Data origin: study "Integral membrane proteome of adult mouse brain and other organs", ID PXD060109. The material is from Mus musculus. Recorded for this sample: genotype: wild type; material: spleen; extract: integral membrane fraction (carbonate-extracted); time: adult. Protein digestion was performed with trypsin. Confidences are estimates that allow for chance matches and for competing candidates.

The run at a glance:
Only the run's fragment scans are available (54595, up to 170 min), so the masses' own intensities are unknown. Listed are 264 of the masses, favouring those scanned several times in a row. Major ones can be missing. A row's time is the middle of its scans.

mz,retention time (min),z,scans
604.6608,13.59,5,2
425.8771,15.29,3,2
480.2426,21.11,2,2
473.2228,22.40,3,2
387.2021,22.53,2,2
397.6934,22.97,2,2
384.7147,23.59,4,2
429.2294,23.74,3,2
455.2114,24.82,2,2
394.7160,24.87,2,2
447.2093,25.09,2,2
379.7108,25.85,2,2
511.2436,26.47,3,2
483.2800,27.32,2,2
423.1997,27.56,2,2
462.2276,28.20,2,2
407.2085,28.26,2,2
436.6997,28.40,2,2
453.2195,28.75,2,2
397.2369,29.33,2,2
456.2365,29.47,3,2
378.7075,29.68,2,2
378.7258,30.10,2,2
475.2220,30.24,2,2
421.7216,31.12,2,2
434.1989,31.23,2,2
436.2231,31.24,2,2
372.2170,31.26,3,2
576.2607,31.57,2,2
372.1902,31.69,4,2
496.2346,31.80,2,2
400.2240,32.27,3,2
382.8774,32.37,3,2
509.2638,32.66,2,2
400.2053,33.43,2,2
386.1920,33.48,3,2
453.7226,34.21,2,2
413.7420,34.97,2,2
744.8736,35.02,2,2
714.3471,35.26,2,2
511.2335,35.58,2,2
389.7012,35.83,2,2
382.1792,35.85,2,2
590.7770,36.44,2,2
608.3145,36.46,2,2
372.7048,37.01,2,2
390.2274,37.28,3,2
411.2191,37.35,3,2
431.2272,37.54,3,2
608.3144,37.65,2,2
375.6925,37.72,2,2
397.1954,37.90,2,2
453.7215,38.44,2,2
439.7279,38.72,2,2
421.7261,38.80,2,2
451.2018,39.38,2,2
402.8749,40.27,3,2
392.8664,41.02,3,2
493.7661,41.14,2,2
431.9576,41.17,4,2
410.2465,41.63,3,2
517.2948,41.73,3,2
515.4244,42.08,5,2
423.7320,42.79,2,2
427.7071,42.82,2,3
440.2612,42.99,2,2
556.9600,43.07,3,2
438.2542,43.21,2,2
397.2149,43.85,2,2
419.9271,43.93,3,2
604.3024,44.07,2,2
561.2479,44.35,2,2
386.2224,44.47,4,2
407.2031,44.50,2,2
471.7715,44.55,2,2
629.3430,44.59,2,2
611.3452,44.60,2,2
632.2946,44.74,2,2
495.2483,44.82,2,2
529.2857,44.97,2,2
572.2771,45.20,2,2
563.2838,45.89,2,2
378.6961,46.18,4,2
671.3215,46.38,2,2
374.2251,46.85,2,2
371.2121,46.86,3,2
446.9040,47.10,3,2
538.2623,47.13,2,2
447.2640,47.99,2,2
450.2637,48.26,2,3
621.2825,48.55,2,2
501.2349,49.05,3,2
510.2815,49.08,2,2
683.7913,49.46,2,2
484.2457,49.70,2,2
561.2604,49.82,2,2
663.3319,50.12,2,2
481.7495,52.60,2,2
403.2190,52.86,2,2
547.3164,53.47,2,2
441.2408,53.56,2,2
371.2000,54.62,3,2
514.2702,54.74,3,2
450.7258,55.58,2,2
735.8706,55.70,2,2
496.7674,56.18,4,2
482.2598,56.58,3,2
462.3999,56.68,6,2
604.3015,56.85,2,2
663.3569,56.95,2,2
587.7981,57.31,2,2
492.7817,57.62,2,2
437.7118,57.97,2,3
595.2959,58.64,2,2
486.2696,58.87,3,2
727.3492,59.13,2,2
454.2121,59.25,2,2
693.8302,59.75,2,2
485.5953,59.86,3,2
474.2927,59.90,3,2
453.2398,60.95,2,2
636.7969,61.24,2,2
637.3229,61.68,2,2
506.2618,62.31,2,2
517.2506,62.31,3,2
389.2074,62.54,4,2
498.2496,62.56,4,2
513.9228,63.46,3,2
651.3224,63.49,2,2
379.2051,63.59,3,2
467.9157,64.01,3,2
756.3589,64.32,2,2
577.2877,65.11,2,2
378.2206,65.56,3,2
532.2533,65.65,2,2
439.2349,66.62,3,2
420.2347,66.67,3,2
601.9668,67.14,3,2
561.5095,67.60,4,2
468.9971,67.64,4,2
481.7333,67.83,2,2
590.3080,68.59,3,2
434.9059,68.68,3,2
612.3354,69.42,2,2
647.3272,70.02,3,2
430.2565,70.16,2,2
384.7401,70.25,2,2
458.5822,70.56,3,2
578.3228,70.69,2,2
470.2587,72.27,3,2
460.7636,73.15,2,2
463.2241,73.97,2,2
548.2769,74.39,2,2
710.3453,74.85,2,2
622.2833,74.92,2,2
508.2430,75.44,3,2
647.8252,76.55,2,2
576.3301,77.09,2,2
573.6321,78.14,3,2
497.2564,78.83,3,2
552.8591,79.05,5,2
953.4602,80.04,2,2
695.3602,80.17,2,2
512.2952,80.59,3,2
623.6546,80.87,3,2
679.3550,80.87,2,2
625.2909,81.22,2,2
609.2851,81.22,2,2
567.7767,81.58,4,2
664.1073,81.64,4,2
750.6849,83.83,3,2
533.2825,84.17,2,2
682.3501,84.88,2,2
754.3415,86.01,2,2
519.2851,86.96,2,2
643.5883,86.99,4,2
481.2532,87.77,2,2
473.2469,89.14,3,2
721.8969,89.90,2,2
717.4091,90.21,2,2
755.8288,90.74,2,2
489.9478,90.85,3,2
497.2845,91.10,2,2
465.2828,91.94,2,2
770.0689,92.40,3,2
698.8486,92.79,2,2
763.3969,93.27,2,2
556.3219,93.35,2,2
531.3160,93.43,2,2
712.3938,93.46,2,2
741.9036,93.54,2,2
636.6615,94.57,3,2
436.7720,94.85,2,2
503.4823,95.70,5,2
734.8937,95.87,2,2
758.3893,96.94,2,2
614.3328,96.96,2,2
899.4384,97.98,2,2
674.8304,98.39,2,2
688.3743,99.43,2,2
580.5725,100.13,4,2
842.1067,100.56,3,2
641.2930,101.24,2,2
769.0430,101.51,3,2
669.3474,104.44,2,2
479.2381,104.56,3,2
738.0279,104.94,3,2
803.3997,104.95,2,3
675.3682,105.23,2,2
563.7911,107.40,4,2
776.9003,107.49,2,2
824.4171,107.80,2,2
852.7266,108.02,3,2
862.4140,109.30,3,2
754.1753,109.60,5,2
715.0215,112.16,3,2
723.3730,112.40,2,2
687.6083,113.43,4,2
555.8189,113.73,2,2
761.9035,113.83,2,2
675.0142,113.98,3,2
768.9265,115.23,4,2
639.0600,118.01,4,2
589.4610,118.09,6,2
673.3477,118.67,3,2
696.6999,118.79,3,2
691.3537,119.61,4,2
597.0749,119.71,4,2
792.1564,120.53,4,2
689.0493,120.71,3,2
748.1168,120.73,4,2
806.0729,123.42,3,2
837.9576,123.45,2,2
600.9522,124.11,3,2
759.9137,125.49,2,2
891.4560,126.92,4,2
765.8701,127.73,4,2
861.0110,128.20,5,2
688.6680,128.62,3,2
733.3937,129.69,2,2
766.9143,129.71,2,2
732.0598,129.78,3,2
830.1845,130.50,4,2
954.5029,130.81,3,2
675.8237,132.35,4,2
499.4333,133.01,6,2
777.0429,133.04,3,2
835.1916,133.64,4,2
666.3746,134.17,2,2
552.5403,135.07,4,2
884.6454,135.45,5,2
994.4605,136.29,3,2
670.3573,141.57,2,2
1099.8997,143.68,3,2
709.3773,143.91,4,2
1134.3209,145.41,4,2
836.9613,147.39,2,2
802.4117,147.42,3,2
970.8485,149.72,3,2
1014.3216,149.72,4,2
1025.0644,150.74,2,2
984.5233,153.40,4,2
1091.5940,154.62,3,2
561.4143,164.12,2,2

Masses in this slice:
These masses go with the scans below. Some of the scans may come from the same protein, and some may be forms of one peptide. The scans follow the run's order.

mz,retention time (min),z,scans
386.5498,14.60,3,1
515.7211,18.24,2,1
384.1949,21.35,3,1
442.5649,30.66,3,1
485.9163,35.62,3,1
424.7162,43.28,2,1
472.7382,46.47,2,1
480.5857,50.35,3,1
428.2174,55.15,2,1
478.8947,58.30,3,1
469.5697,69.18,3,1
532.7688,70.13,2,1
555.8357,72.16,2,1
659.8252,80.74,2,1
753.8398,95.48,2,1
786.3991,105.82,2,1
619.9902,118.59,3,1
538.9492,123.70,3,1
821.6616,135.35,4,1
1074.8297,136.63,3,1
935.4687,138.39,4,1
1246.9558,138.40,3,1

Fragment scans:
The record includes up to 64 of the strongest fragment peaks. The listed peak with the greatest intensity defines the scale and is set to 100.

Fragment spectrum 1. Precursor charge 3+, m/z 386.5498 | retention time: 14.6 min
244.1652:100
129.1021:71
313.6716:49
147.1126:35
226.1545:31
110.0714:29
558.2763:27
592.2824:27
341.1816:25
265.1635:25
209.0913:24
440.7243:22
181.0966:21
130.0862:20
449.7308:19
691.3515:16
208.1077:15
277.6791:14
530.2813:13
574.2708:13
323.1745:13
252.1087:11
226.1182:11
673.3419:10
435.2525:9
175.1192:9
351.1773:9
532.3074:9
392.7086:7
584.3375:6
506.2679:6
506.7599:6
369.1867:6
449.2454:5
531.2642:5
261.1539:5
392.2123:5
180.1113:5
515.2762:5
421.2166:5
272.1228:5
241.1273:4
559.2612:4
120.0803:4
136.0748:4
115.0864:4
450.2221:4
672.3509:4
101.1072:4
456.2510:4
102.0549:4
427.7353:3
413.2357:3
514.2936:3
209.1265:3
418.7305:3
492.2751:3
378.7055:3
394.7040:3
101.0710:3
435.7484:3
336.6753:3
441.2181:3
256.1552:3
Possible identities: no reliable match

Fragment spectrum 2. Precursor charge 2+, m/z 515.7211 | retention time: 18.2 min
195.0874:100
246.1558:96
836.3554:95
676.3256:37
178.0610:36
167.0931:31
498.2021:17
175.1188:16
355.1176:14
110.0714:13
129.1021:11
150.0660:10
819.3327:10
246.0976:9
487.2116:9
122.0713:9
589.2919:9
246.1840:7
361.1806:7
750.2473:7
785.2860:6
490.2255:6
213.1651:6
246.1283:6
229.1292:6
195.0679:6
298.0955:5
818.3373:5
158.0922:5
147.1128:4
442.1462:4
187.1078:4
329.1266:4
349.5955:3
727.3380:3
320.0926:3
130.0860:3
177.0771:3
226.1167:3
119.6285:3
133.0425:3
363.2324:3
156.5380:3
Possible identities:
* GHC[Carbamidomethyl]SVEDAR | 99%
From: Isoform 2 of Interferon-stimulated gene 20 kDa protein (Isg20, Q9JL16-2) (or a close relative)
Peak labels:
- imm(H), 110.0714
- imm(C(cam)), 133.0425
- y1-NH3, 158.0922
- a2, 167.0931
- y1, 175.1188
- b2-H2O, 177.0771
- int. SV, 187.1078
- b2, 195.0874
- y2-NH3, 229.1292
- y2, 246.1558
- int. HC[Carbamidomethyl], 298.0955
- b3, 355.1176
- y3, 361.1806
- b4, 442.1462
- y8(2+), 487.2116
- y4, 490.2255
- y5, 589.2919
- y6, 676.3256
- b7, 785.2860
- y7-H2O, 818.3373
- y7-NH3, 819.3327
- y7, 836.3554

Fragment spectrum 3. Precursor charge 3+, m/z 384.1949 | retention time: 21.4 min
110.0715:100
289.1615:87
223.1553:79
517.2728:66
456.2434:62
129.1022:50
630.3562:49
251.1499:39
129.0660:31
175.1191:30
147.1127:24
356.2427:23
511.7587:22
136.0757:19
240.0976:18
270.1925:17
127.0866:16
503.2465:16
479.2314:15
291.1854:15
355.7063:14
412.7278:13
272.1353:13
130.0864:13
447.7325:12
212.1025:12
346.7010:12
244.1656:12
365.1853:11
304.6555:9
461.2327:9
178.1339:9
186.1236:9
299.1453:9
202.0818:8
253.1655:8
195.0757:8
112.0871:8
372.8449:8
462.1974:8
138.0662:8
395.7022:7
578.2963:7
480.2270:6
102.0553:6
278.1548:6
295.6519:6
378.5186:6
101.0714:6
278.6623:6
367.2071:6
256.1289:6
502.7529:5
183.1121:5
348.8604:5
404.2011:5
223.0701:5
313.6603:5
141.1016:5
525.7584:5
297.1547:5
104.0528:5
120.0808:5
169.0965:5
Possible identities:
* [Gln->pyro-Glu]-QQSNEHLRR | 70%
From: Alpha-actinin-4 (Actn4, P57780), if the peptide is right
Peak labels:
- imm(Q), 101.0714
- imm(E), 102.0553
- imm(H), 110.0715
- imm(R-NH3), 112.0871
- y1, 175.1191
- a2, 212.1025
- b2-NH3, 223.0701
- b2, 240.0976
- y4(2+), 291.1854
- y5-H2O(2+), 346.7010
- y5(2+), 355.7063
- precursor-NH3(3+), 378.5186
- y6(2+), 412.7278
- y7-NH3(2+), 447.7325
- y7(2+), 456.2434
- y8-NH3(2+), 511.7587

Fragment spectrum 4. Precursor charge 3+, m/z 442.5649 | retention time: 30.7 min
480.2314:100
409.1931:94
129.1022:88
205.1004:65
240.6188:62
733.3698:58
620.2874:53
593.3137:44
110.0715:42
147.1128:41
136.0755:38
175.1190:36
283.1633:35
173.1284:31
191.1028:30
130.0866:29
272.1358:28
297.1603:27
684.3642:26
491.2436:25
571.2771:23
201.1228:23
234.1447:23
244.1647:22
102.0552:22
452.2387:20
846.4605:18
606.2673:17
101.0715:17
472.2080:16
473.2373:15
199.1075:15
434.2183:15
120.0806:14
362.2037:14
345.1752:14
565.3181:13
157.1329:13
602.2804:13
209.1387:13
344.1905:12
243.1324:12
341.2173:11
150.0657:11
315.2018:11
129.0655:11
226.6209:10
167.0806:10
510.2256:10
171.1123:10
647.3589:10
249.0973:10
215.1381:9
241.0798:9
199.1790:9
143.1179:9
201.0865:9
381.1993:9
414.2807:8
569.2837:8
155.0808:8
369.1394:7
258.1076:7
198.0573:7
Possible identities:
* RDHALLEEQSK | 99%
From: Alpha-actinin-4 (Actn4, P57780)
Peak labels:
- imm(Q), 101.0715
- imm(E), 102.0552
- imm(H), 110.0715
- y1-H2O, 129.1022
- y1-NH3, 130.0866
- y1, 147.1128
- b3(2+), 205.1004
- int. LE-CO, 215.1381
- y2, 234.1447
- b4(2+), 240.6188
- int. LE, 243.1324
- int. EQ, 258.1076
- b2, 272.1358
- b5(2+), 297.1603
- y3-H2O, 344.1905
- y3-NH3, 345.1752
- y3, 362.2037
- a3, 381.1993
- b3, 409.1931
- a4, 452.2387
- y4-H2O, 473.2373
- b4, 480.2314
- y4, 491.2436
- a5, 565.3181
- b5, 593.3137
- y5-H2O, 602.2804
- y5, 620.2874
- y6, 733.3698
- y7, 846.4605

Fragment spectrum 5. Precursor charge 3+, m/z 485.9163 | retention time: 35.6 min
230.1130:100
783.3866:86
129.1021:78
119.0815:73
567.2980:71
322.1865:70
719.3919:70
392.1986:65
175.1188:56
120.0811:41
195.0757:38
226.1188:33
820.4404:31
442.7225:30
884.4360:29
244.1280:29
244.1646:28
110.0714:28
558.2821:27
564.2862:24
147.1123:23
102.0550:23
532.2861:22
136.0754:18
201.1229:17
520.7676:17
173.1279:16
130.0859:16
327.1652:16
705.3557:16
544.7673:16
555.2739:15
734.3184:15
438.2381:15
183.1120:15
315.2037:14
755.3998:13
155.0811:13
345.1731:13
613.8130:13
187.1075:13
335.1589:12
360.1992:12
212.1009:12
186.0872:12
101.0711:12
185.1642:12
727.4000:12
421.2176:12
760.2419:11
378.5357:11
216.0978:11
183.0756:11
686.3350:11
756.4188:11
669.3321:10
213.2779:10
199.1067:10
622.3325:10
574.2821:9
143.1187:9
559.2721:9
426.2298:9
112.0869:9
Possible identities:
* TQVSGVTPQHM[Oxidation]VR | 99%
From: Isoform 2 of Interferon-stimulated gene 20 kDa protein (Isg20, Q9JL16-2) (or a close relative)
Peak labels:
- imm(Q), 101.0711
- imm(H), 110.0714
- imm(R-NH3), 112.0869
- y1, 175.1188
- b2-H2O, 212.1009
- int. VSG-H2O, 226.1188
- b2, 230.1130
- int. VSG, 244.1280
- int. TPQ, 327.1652
- y5-NH3(2+), 335.1589
- int. SGVT, 345.1731
- y6-CH4SO(2+), 360.1992
- y6(2+), 392.1986
- y3, 421.2176
- int. VTPQ, 426.2298
- y7(2+), 442.7225
- y9(2+), 520.7676
- y10-CH4SO(2+), 532.2861
- b6-NH3, 555.2739
- y4, 558.2821
- y10(2+), 564.2862
- y11(2+), 613.8130
- y12-NH3(2+), 669.3321
- y5, 686.3350
- y6-CH4SO, 719.3919
- y6, 783.3866
- y7-CH4SO, 820.4404
- y7, 884.4360

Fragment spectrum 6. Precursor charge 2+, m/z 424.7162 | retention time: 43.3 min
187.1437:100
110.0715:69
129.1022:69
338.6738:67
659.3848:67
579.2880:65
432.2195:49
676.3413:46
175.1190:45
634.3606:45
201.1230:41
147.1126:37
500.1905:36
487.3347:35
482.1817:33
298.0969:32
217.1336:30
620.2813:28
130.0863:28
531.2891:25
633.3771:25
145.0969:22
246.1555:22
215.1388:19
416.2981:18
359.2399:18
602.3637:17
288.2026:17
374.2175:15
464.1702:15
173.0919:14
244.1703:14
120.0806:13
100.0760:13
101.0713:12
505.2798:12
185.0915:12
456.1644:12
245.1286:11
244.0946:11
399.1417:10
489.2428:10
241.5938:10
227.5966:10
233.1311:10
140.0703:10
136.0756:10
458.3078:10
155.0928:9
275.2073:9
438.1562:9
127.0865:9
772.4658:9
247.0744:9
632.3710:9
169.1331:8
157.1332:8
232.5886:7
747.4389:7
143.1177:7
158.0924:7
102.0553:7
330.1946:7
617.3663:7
Possible identities:
* ATPFGEAR | 98%
From: Isoform 2 of Interferon-stimulated gene 20 kDa protein (Isg20, Q9JL16-2) (or a close relative)
Peak labels:
- imm(E), 102.0553
- imm(F), 120.0806
- a2, 145.0969
- y1-NH3, 158.0924
- b2, 173.0919
- y1, 175.1190
- y2, 246.1555
- y6(2+), 338.6738
- y4, 432.2195
- y5, 579.2880
- y6, 676.3413
Probably mixed in: HC[Carbamidomethyl]TTLGDALRK [z=3] - y1 147.1126, b2 298.0969, b3 399.1417, y3 416.2981, y4 487.3347, b4 500.1905, y5 602.3637, y6 659.3848, y7 772.4658

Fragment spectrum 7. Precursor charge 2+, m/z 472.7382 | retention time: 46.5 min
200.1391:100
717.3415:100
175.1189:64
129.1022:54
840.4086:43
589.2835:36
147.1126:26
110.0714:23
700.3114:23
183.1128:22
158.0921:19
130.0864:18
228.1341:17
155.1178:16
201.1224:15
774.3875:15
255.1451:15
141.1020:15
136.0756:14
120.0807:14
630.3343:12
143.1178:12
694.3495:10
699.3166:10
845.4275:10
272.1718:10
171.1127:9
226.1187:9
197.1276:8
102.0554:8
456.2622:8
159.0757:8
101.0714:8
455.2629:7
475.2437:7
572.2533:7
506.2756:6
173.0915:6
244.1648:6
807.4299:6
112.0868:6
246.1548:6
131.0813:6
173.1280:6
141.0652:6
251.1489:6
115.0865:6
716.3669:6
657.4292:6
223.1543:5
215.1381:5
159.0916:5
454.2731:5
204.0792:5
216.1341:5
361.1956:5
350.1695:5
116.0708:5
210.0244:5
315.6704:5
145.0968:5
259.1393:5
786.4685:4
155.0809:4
Possible identities:
* NIQNNWR | 99%
From: Isoform 2 of Interferon-stimulated gene 20 kDa protein (Isg20, Q9JL16-2) (or a close relative)
Peak labels:
- imm(Q), 101.0714
- imm(R-NH3), 112.0868
- y1-NH3, 158.0921
- imm(W), 159.0916
- y1, 175.1189
- a2, 200.1391
- b2, 228.1341
- y2, 361.1956
- y3, 475.2437
- y4-NH3, 572.2533
- y4, 589.2835
- y5-NH3, 700.3114
- y5, 717.3415

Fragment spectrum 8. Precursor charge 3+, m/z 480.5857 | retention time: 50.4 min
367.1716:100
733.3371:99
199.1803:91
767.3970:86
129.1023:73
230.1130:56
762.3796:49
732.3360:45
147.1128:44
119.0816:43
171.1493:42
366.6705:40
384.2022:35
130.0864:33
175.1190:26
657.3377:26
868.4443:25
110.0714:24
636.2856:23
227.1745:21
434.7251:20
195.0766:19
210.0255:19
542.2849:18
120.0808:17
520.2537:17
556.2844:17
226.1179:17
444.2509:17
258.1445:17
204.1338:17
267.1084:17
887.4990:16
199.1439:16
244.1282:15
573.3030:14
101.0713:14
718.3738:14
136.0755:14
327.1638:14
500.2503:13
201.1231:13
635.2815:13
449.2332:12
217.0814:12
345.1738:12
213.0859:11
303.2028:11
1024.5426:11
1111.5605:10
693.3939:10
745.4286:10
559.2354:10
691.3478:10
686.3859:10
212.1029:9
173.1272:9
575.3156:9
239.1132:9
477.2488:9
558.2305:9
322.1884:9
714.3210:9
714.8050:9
Compared with scan 5, the neutral mass is about 15.99 Da lighter. Recurring here: scan 5's b2 and y1. Moved by the same mass, divided by the ion's charge: that scan's y4 to 542.2849, y6 to 767.3970, y6(2+) to 384.2022, y7 to 868.4443, y7(2+) to 434.7251.
Possible identities:
* TQVSGVTPQHMVR | 99%
From: Isoform 2 of Interferon-stimulated gene 20 kDa protein (Isg20, Q9JL16-2) (or a close relative)
Peak labels:
- imm(Q), 101.0713
- imm(H), 110.0714
- y1, 175.1190
- b2-H2O, 212.1029
- b2-NH3, 213.0859
- int. VSG-H2O, 226.1179
- b2, 230.1130
- int. VSG, 244.1282
- int. GVT, 258.1445
- y5-NH3(2+), 327.1638
- int. SGVT, 345.1738
- y6(2+), 384.2022
- y7(2+), 434.7251
- y4, 542.2849
- y10(2+), 556.2844
- y6, 767.3970
- y7, 868.4443
- y9, 1024.5426
- y10, 1111.5605

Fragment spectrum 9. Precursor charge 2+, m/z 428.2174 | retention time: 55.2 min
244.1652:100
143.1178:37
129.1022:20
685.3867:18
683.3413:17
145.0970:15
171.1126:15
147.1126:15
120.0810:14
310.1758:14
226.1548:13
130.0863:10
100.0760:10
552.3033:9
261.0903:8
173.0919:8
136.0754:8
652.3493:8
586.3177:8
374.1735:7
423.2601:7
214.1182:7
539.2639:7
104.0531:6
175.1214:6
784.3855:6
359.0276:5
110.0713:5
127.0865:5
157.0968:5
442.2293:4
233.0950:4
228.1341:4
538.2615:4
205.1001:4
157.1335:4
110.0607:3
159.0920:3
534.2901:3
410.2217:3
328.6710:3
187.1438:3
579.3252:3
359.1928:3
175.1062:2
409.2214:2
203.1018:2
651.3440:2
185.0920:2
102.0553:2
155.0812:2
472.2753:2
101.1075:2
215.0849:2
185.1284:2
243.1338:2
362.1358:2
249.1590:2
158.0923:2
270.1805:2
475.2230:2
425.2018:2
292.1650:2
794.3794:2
Possible identities:
* ATMELYK | 99%
From: Isoform 2 of Interferon-stimulated gene 20 kDa protein (Isg20, Q9JL16-2) (or a close relative)
Peak labels:
- imm(K), 101.1075
- imm(E), 102.0553
- imm(M), 104.0531
- y1-H2O, 129.1022
- y1-NH3, 130.0863
- imm(Y), 136.0754
- a2, 145.0970
- y1, 147.1126
- b2-H2O, 155.0812
- b2, 173.0919
- y2-H2O, 292.1650
- y2, 310.1758
- int. TME, 362.1358
- int. MEL, 374.1735
- y3, 423.2601
- int. TMEL, 475.2230
- y4-H2O, 534.2901
- y4, 552.3033
- y5, 683.3413
- y6, 784.3855
Probably mixed in: AVVNLDPK [z=2] - b2 171.1126, y2 244.1652, b3 270.1805, y3 359.1928, y4 472.2753, y5 586.3177, y6 685.3867

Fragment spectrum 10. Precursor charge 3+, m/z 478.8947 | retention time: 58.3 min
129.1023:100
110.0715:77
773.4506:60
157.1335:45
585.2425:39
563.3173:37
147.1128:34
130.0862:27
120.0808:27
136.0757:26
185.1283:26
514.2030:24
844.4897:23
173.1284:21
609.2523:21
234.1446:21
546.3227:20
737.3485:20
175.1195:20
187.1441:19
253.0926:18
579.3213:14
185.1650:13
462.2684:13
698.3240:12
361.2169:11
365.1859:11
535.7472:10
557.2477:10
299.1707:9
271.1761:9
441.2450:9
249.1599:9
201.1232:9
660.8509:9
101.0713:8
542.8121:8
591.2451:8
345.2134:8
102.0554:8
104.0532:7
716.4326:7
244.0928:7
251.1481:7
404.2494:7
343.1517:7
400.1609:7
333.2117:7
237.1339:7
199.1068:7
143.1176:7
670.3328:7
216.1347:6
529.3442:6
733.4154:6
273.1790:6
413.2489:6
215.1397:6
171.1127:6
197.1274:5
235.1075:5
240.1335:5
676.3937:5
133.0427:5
Possible identities:
* HDFNALKEDMSK | 99%
From: Isoform 2 of Interferon-stimulated gene 20 kDa protein (Isg20, Q9JL16-2) (or a close relative)
Peak labels:
- imm(E), 102.0554
- imm(M), 104.0532
- imm(H), 110.0715
- imm(F), 120.0808
- y1-H2O, 129.1023
- y1-NH3, 130.0862
- y1, 147.1128
- y2-H2O, 216.1347
- y2, 234.1446
- b2, 253.0926
- int. NAL, 299.1707
- y3, 365.1859
- b3, 400.1609
- b4, 514.2030
- b9(2+), 535.7472
- a5, 557.2477
- b5, 585.2425
- y5-H2O, 591.2451
- y5, 609.2523
- a6, 670.3328
- b6, 698.3240
- y6, 737.3485

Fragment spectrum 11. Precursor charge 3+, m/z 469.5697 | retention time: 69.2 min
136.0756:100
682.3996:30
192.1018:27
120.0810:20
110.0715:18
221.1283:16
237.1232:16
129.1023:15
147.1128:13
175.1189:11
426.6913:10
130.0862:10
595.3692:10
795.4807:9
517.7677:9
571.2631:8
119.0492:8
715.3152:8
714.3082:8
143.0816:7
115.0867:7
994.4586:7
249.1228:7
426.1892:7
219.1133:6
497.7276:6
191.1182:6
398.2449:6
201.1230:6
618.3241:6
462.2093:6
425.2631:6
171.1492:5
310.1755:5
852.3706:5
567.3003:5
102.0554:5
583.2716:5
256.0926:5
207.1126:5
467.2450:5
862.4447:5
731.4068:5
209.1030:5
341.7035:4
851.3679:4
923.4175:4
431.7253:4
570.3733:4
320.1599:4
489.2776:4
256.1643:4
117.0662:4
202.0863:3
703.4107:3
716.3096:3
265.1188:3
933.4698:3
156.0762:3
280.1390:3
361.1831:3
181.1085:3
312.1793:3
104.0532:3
Possible identities:
* GSEVTAMLEKGER | 90%
From: Tyrosine-protein kinase SYK (Syk, P48025)
Peak labels:
- imm(E), 102.0554
- imm(M), 104.0532
- a2, 117.0662
- y1, 175.1189
- b3-H2O, 256.0926
- y3, 361.1831
- y7(2+), 431.7253
- y8(2+), 467.2450
- y4, 489.2776
- y9(2+), 517.7677
- y10(2+), 567.3003
- y5, 618.3241
- y6, 731.4068
- y7, 862.4447
Probably mixed in: AALSGLLHR [z=2] - b2 143.0816, b3 256.1643, y2 312.1793, y3 425.2631, y5 595.3692, y6 682.3996, y7 795.4807

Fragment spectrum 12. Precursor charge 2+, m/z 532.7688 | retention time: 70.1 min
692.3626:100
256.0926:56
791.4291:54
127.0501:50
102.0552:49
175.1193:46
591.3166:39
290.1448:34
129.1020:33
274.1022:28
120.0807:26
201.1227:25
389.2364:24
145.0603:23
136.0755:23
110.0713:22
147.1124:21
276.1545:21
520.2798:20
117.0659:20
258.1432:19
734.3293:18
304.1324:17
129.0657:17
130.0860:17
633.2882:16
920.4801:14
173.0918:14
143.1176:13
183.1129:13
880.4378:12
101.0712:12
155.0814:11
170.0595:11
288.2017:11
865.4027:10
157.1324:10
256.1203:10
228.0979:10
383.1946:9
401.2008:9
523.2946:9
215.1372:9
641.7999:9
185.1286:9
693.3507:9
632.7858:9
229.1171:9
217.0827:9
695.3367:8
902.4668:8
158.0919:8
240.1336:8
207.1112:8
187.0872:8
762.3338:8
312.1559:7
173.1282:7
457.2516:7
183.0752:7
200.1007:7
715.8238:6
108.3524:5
Compared with scan 11, this peptide measures about 342.16 Da lighter. Moved by the same mass: scan 11's y4 to 147.1124 (y1 here), y5 to 276.1545 (y2 here), y6 to 389.2364 (y3 here), y7 to 520.2798 (y4 here).
Possible identities:
* GSEVTAMLEK | 99%
From: Tyrosine-protein kinase SYK (Syk, P48025)
Peak labels:
- imm(E), 102.0552
- a2, 117.0659
- b2-H2O, 127.0501
- y1-H2O, 129.1020
- y1-NH3, 130.0860
- b2, 145.0603
- y1, 147.1124
- int. TA-H2O, 155.0814
- int. TA, 173.0918
- int. VT-CO, 173.1282
- int. VT-H2O, 183.1129
- int. VT, 201.1227
- int. SE, 217.0827
- int. EV, 229.1171
- b3-H2O, 256.0926
- y2-H2O, 258.1432
- b3, 274.1022
- y2, 276.1545
- int. TAM, 304.1324
- y3, 389.2364
- int. EVTA, 401.2008
- y4, 520.2798
- y5, 591.3166
- y6, 692.3626
- y7, 791.4291
- y8-H2O, 902.4668
- y8, 920.4801

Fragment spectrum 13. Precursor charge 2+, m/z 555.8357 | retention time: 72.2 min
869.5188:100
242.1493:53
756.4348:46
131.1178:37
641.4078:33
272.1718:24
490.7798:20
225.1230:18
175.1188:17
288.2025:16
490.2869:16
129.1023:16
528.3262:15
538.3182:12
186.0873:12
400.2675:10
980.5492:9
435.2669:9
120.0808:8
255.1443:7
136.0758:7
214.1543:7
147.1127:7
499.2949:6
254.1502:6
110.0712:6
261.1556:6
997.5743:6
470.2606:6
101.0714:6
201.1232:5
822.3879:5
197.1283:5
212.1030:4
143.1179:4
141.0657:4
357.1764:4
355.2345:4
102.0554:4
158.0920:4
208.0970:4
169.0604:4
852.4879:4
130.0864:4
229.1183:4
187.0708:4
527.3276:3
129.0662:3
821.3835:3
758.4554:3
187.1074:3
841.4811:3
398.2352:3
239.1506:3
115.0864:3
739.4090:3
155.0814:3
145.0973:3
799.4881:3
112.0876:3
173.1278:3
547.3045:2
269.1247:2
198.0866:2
Possible identities:
* LQLDKQPLR | 99%
From: MKIAA0533 protein (mKIAA0533, Q6ZQA1)
Peak labels:
- imm(Q), 101.0714
- imm(R-NH3), 112.0876
- y1-NH3, 158.0920
- y1, 175.1188
- int. LD-CO, 201.1232
- a2, 214.1543
- b2-NH3, 225.1230
- int. LD, 229.1183
- b2, 242.1493
- y2, 288.2025
- b3, 355.2345
- int. QLD, 357.1764
- y7(2+), 435.2669
- b4, 470.2606
- y8-H2O(2+), 490.2869
- y8-NH3(2+), 490.7798
- y8(2+), 499.2949
- y5, 641.4078
- y6-NH3, 739.4090
- y6, 756.4348
- y7-NH3, 852.4879
- y7, 869.5188
- y8-NH3, 980.5492
- y8, 997.5743

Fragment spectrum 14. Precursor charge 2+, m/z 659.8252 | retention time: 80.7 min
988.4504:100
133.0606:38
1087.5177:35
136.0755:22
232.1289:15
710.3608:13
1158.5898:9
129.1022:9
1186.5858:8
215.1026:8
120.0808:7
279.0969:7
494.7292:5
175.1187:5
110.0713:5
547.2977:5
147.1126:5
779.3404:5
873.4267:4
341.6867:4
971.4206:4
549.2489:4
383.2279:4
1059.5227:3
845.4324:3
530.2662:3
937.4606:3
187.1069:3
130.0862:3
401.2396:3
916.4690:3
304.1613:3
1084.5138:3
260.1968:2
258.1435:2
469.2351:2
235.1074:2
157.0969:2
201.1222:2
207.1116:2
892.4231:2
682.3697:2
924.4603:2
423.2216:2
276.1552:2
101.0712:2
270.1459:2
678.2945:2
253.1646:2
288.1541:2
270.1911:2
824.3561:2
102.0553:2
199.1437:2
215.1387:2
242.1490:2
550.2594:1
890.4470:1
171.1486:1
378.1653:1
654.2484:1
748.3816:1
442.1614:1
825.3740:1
Possible identities:
* LRNYYYDVVN | 99%
From: Tyrosine-protein kinase SYK (Syk, P48025)
Peak labels:
- y1, 133.0606
- imm(Y), 136.0755
- int. VV-CO, 171.1486
- int. VV, 199.1437
- y2-NH3, 215.1026
- y2, 232.1289
- b2-NH3, 253.1646
- b2, 270.1911
- int. YD, 279.0969
- int. YDV, 378.1653
- int. YYD, 442.1614
- b7(2+), 494.7292
- b4-NH3, 530.2662
- b4, 547.2977
- a5, 682.3697
- b5, 710.3608
- a6, 845.4324
- b6, 873.4267
- b7-NH3, 971.4206
- b7, 988.4504
- a8, 1059.5227
- b8, 1087.5177
- a9, 1158.5898
- b9, 1186.5858

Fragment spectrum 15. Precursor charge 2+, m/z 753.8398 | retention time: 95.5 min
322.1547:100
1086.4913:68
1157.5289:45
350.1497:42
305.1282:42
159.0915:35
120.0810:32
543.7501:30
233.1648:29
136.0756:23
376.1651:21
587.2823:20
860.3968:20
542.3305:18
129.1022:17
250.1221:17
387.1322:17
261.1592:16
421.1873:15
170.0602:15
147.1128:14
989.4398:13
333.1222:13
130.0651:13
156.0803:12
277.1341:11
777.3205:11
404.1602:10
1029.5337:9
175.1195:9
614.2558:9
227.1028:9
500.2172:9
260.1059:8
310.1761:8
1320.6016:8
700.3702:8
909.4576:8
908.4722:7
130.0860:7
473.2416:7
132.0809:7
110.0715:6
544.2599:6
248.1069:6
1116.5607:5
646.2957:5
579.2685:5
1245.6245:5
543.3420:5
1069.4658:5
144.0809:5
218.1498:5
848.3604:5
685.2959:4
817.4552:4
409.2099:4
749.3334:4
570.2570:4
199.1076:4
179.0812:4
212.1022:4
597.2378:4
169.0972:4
Possible identities:
* WYAPEC[Carbamidomethyl]INYYK | 99%
From: Tyrosine-protein kinase SYK (Syk, P48025)
Peak labels:
- y1-H2O, 129.1022
- y1-NH3, 130.0860
- imm(Y), 136.0756
- y1, 147.1128
- imm(W), 159.0915
- int. AP, 169.0972
- int. PE-CO, 199.1076
- int. PE, 227.1028
- y2, 310.1761
- a2, 322.1547
- b2, 350.1497
- int. PEC[Carbamidomethyl], 387.1322
- b3, 421.1873
- y3, 473.2416
- int. PEC[Carbamidomethyl]I, 500.2172
- y8(2+), 543.7501
- y4-NH3, 570.2570
- y9(2+), 579.2685
- y4, 587.2823
- int. PEC[Carbamidomethyl]IN, 614.2558
- y5, 700.3702
- int. PEC[Carbamidomethyl]INY, 777.3205
- y6, 860.3968
- y7, 989.4398
- y8-NH3, 1069.4658
- y8, 1086.4913
- y9, 1157.5289
- y10, 1320.6016

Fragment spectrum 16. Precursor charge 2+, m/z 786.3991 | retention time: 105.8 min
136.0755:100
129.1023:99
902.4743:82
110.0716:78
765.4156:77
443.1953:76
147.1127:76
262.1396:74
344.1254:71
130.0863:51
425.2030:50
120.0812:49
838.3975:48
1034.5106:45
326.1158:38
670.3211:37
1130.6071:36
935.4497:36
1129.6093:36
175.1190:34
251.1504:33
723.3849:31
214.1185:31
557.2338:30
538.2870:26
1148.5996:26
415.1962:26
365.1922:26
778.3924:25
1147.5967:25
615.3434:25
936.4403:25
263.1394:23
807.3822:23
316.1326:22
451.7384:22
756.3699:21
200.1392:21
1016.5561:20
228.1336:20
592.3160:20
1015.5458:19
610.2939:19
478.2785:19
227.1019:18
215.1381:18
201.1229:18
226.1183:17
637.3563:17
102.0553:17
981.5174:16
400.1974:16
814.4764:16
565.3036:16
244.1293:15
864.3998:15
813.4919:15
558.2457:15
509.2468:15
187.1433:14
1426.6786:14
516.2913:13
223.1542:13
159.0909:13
Possible identities:
* C[Pyro-carbamidomethyl]SIVNIHGAVLYDK | 70%
From: Isoform 2 of Interferon-stimulated gene 20 kDa protein (Isg20, Q9JL16-2) (or a close relative), if the peptide is right
Peak labels:
- imm(H), 110.0716
- y1-H2O, 129.1023
- y1-NH3, 130.0863
- imm(Y), 136.0755
- y1, 147.1127
- int. NI-CO, 200.1392
- int. SI, 201.1229
- int. VN, 214.1185
- int. IH-CO, 223.1542
- int. NI, 228.1336
- y2-H2O, 244.1293
- int. IH, 251.1504
- y2, 262.1396
- a3, 316.1326
- b3-H2O, 326.1158
- b3, 344.1254
- int. NIH, 365.1922
- y3, 425.2030
- b4, 443.1953
- y8(2+), 451.7384
- b10-NH3(2+), 509.2468
- y4, 538.2870
- b5, 557.2338
- y10(2+), 565.3036
- y5, 637.3563
- b6, 670.3211
- y7, 765.4156
- b7, 807.3822
- b8, 864.3998
- y8, 902.4743
- b9, 935.4497
- y9, 1015.5458
- y9 13C, 1016.5561
- b10, 1034.5106
- y10, 1129.6093
- y10 13C, 1130.6071
- b11, 1147.5967
- b11 13C, 1148.5996

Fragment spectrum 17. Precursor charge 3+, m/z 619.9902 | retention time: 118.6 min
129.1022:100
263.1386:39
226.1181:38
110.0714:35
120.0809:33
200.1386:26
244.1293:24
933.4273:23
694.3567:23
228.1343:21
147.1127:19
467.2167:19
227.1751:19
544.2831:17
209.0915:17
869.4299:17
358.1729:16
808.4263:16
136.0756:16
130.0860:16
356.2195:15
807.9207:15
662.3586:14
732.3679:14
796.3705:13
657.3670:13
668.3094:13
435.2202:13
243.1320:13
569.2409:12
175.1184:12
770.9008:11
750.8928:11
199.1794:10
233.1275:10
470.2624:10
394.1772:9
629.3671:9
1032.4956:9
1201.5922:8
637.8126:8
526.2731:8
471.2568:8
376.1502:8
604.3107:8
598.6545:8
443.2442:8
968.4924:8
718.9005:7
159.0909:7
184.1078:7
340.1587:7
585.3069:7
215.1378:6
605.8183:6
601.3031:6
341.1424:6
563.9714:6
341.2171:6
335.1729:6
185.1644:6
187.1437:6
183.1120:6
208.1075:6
Possible identities:
* DKNIIELVHQVSM[Oxidation]GMK | 90%
* DKNIIELVHQVSMGM[Oxidation]K | 5%
From: Tyrosine-protein kinase SYK (Syk, P48025)
Peak labels for the first candidate:
- imm(H), 110.0714
- y1-H2O, 129.1022
- y1-NH3, 130.0860
- y1, 147.1127
- b2-H2O, 226.1181
- b2, 244.1293
- y3, 335.1729
- b3-H2O, 340.1587
- b3-NH3, 341.1424
- int. NII, 341.2171
- int. IIE, 356.2195
- b3, 358.1729
- y8-CH4SO(2+), 435.2202
- y8(2+), 467.2167
- int. NIIE, 470.2624
- b4, 471.2568
- y5, 569.2409
- precursor-CH4SO(3+), 598.6545
- y6-CH4SO, 604.3107
- y11-CH4SO(2+), 605.8183
- y11(2+), 637.8126
- y12-CH4SO(2+), 662.3586
- y6, 668.3094
- y12(2+), 694.3567
- y13-CH4SO(2+), 718.9005
- y7-CH4SO, 732.3679
- y13(2+), 750.8928
- y7, 796.3705
- y14(2+), 807.9207
- y14(2+) 13C, 808.4263
- y8-CH4SO, 869.4299
- y8, 933.4273
- y9-CH4SO, 968.4924
- y9, 1032.4956

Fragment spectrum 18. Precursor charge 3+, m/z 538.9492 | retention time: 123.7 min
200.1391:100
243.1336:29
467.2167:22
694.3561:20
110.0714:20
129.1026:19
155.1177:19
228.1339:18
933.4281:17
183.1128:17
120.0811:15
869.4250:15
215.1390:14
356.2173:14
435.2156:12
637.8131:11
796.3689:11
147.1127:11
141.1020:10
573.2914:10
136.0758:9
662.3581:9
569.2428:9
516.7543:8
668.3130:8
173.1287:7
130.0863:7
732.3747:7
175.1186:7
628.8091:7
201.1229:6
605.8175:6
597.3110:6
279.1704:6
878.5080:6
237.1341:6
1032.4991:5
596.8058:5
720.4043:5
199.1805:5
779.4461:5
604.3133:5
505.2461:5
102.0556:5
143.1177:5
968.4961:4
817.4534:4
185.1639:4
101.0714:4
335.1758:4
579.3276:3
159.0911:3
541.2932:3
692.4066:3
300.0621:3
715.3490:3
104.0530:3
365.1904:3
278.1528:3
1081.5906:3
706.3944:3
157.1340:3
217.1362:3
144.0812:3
Relative to scan 17, the neutral mass is about 243.12 Da lighter. Recurring here: that scan's y5, y6, y7, y8, y8(2+), y9, y11(2+) and y12(2+). Moved by the same mass: scan 17's b4 to 228.1339 (b2 here).
Possible identities:
* NIIELVHQVSM[Oxidation]GMK | 98%
From: Tyrosine-protein kinase SYK (Syk, P48025)
Peak labels:
- imm(Q), 101.0714
- imm(E), 102.0556
- imm(M), 104.0530
- imm(H), 110.0714
- y1-H2O, 129.1026
- y1-NH3, 130.0863
- y1, 147.1127
- a2, 200.1391
- int. IE-CO, 215.1390
- b2, 228.1339
- int. VH, 237.1341
- int. IE, 243.1336
- y2, 278.1528
- y3, 335.1758
- int. IIE, 356.2173
- int. VHQ, 365.1904
- y8-CH4SO(2+), 435.2156
- y8(2+), 467.2167
- y5-CH4SO, 505.2461
- y9(2+), 516.7543
- y10-CH4SO(2+), 541.2932
- y5, 569.2428
- y10(2+), 573.2914
- y6-CH4SO, 604.3133
- y11-CH4SO(2+), 605.8175
- y11-H2O(2+), 628.8091
- y11(2+), 637.8131
- y12-CH4SO(2+), 662.3581
- y6, 668.3130
- y12(2+), 694.3561
- y7-CH4SO, 732.3747
- y7, 796.3689
- y8-CH4SO, 869.4250
- y8, 933.4281
- y9-CH4SO, 968.4961
- y9, 1032.4991

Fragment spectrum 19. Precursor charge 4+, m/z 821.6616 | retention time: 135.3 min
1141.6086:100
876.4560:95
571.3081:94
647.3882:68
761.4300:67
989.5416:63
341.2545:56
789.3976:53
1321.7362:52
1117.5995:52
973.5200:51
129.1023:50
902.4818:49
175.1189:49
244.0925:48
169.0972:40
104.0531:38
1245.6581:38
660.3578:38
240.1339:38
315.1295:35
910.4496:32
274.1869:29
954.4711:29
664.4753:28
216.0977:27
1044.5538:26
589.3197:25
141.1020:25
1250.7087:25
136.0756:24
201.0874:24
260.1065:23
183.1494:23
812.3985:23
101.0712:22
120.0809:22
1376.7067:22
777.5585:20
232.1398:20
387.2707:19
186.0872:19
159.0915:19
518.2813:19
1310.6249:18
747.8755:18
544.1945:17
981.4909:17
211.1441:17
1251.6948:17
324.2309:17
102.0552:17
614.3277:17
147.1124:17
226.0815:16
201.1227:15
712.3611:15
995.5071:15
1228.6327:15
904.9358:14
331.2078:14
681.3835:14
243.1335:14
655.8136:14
Possible identities:
* NEANDPALKDELLAEANVMQQLDNPYIVR | 99%
From: Tyrosine-protein kinase SYK (Syk, P48025)
Peak labels:
- imm(Q), 101.0712
- imm(E), 102.0552
- imm(M), 104.0531
- imm(Y), 136.0756
- int. PA-CO, 141.1020
- int. PA, 169.0972
- y1, 175.1189
- int. AN, 186.0872
- int. EA, 201.0874
- a2, 216.0977
- b2-H2O, 226.0815
- int. EL, 243.1335
- b2, 244.0925
- int. MQ, 260.1065
- y2, 274.1869
- b3, 315.1295
- y3, 387.2707
- b5, 544.1945
- y10-H2O(2+), 614.3277
- y5, 647.3882
- b12(2+), 655.8136
- b13(2+), 712.3611
- b14(2+), 747.8755
- y6, 761.4300
- b15(2+), 812.3985
- y7, 876.4560
- b17(2+), 904.9358
- b18(2+), 954.4711
- y8, 989.5416
- y9, 1117.5995
- y10-NH3, 1228.6327
- y10, 1245.6581
- b12, 1310.6249
- y11, 1376.7067

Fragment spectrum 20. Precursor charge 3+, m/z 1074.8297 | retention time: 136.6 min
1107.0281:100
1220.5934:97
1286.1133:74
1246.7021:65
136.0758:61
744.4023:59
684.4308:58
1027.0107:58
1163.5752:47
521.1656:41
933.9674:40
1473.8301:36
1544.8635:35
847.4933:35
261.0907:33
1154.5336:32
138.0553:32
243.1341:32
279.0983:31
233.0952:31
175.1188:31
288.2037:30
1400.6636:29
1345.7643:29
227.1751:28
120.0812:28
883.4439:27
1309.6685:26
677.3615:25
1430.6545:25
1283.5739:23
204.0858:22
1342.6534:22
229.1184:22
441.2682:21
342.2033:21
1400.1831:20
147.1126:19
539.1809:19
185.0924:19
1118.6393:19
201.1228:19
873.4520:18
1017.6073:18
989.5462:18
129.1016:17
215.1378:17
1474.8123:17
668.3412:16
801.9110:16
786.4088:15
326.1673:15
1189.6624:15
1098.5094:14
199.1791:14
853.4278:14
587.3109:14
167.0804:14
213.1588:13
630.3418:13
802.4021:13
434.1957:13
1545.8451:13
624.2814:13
Possible identities:
* EMYDLMNLC[Carbamidomethyl]WTYDVENRPGFTAVELR | 99%
From: Tyrosine-protein kinase SYK (Syk, P48025)
Peak labels:
- imm(F), 120.0812
- imm(Y), 136.0758
- y1, 175.1188
- int. DL-CO, 201.1228
- int. EL-CO, 215.1378
- int. DL, 229.1184
- a2, 233.0952
- int. EL, 243.1341
- b2, 261.0907
- int. YD, 279.0983
- y2, 288.2037
- int. VEL, 342.2033
- b4-H2O, 521.1656
- b4, 539.1809
- y11(2+), 630.3418
- y13(2+), 744.4023
- y14(2+), 801.9110
- y15(2+), 883.4439
- y16(2+), 933.9674
- y9, 989.5462
- y17(2+), 1027.0107
- y18-NH3(2+), 1098.5094
- y18(2+), 1107.0281
- y19(2+), 1163.5752
- y20(2+), 1220.5934
- y21(2+), 1286.1133
- y22(2+), 1342.6534
- y23(2+), 1400.1831

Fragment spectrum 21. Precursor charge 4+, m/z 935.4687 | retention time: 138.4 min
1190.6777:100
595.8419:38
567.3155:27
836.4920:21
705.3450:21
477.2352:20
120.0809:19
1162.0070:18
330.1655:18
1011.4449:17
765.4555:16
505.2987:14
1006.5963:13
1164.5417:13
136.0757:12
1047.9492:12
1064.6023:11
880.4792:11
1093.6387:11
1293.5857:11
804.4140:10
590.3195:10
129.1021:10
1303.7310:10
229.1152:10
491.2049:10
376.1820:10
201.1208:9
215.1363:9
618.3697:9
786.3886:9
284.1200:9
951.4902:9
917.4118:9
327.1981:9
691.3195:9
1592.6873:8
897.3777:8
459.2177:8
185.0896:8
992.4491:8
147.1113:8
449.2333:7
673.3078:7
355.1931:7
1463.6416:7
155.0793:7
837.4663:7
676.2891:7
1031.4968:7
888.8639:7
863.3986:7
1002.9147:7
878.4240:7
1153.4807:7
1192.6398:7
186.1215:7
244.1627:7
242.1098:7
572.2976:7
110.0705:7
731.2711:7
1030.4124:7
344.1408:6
Possible identities:
* ATEPQNC[Carbamidomethyl]HLIEGLENGSEDIDILPSGLAFISTGLK | 90%
From: Serum paraoxonase/lactonase 3 (Pon3, Q62087)
Peak labels:
- imm(H), 110.0705
- imm(F), 120.0809
- y1-H2O, 129.1021
- y1, 147.1113
- b2-H2O, 155.0793
- y4-NH3(2+), 201.1208
- b3-H2O, 284.1200
- y5, 505.2987
- y12(2+), 595.8419
- y7, 765.4555
- y8, 836.4920
- y17(2+), 880.4792
- b17-NH3(2+), 917.4118
- y10, 1006.5963
- b19(2+), 1047.9492
- y11, 1093.6387
- b21-NH3(2+), 1153.4807
- b21(2+), 1162.0070
- b10, 1164.5417
- y12, 1190.6777
- b11, 1293.5857

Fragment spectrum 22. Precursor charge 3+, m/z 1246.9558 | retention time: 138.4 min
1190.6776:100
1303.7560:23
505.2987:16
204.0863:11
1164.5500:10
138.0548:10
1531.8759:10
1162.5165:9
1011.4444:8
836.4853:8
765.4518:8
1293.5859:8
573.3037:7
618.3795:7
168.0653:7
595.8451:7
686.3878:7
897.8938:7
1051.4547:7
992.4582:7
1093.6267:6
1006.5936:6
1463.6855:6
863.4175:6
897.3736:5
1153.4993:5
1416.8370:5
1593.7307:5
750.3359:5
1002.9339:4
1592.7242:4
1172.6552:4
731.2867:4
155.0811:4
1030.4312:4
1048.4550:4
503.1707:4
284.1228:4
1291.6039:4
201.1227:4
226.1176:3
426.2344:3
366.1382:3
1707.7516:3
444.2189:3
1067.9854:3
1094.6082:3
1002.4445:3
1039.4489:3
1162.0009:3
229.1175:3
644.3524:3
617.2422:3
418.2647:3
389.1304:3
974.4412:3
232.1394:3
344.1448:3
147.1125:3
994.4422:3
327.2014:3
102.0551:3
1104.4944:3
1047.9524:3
The same neutral mass as scan 21, in a different charge state and at about the same time. The peaks in common include that scan's y1, y5, y7, y8, y10, y11, y12 and y12(2+).
Possible identities:
* ATEPQNC[Carbamidomethyl]HLIEGLENGSEDIDILPSGLAFISTGLK | 99%
From: Serum paraoxonase/lactonase 3 (Pon3, Q62087)
Peak labels:
- imm(E), 102.0551
- y1, 147.1125
- b2-H2O, 155.0811
- y4-NH3(2+), 201.1227
- int. PQ, 226.1176
- int. DI, 229.1175
- b3-H2O, 284.1228
- int. DID, 344.1448
- int. GSED, 389.1304
- y4, 418.2647
- int. PSGLA, 426.2344
- y5, 505.2987
- int. PSGLAF, 573.3037
- y12(2+), 595.8451
- y6, 618.3795
- int. PQNC[Carbamidomethyl]HL, 750.3359
- y7, 765.4518
- y8, 836.4853
- y10, 1006.5936
- b19-NH3(2+), 1039.4489
- b19(2+), 1047.9524
- b19(2+) 13C, 1048.4550
- b9, 1051.4547
- y11, 1093.6267
- b20(2+), 1104.4944
- b21-NH3(2+), 1153.4993
- b21(2+), 1162.0009
- b10, 1164.5500
- y12-H2O, 1172.6552
- y12, 1190.6776
- b11, 1293.5859
- y13, 1303.7560
- y14, 1416.8370
- b13, 1463.6855
- y15, 1531.8759
- b14, 1592.7242
- b14 13C, 1593.7307

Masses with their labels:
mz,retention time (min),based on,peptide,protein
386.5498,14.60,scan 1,unlabelled,-
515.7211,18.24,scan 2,GHC[Carbamidomethyl]SVEDAR,Isg20 (or a close relative)
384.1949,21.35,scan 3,[Gln->pyro-Glu]-QQSNEHLRR (uncertain),"Actn4, if the peptide is right"
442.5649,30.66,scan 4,RDHALLEEQSK,Actn4
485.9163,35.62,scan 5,TQVSGVTPQHM[Oxidation]VR,Isg20 (or a close relative)
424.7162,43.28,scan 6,ATPFGEAR,Isg20 (or a close relative)
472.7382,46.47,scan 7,NIQNNWR,Isg20 (or a close relative)
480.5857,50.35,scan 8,TQVSGVTPQHMVR,Isg20 (or a close relative)
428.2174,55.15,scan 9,ATMELYK,Isg20 (or a close relative)
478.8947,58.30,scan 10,HDFNALKEDMSK,Isg20 (or a close relative)
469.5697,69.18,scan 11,GSEVTAMLEKGER,Syk
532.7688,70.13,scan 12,GSEVTAMLEK,Syk
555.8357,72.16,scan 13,LQLDKQPLR,MKIAA0533 protein (Q6ZQA1)
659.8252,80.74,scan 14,LRNYYYDVVN,Syk
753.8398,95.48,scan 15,WYAPEC[Carbamidomethyl]INYYK,Syk
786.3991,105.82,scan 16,C[Pyro-carbamidomethyl]SIVNIHGAVLYDK (uncertain),"Isg20 (or a close relative), if the peptide is right"
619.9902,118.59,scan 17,DKNIIELVHQVSM[Oxidation]GMK (site uncertain),Syk
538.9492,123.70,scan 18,NIIELVHQVSM[Oxidation]GMK,Syk
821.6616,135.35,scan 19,NEANDPALKDELLAEANVMQQLDNPYIVR,Syk
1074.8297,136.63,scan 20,EMYDLMNLC[Carbamidomethyl]WTYDVENRPGFTAVELR,Syk
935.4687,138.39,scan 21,ATEPQNC[Carbamidomethyl]HLIEGLENGSEDIDILPSGLAFISTGLK,Pon3
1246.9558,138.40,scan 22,ATEPQNC[Carbamidomethyl]HLIEGLENGSEDIDILPSGLAFISTGLK,Pon3

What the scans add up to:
- Scans 2, 5, 6, 7, 8, 9 and 10: 6 peptides of Isoform 2 of Interferon-stimulated gene 20 kDa protein (Isg20, Q9JL16-2). These scans cover residues 54-74, 93-104 and 141-163 of its 181 residues. Each could also come from a close relative. Scan 16 may belong here too.
- Scans 11, 12, 14, 15, 17, 18, 19 and 20: 8 peptides of Tyrosine-protein kinase SYK (Syk, P48025). These scans cover residues 400-428, 462-477, 532-542, 572-584 and 594-629 of its 629 residues.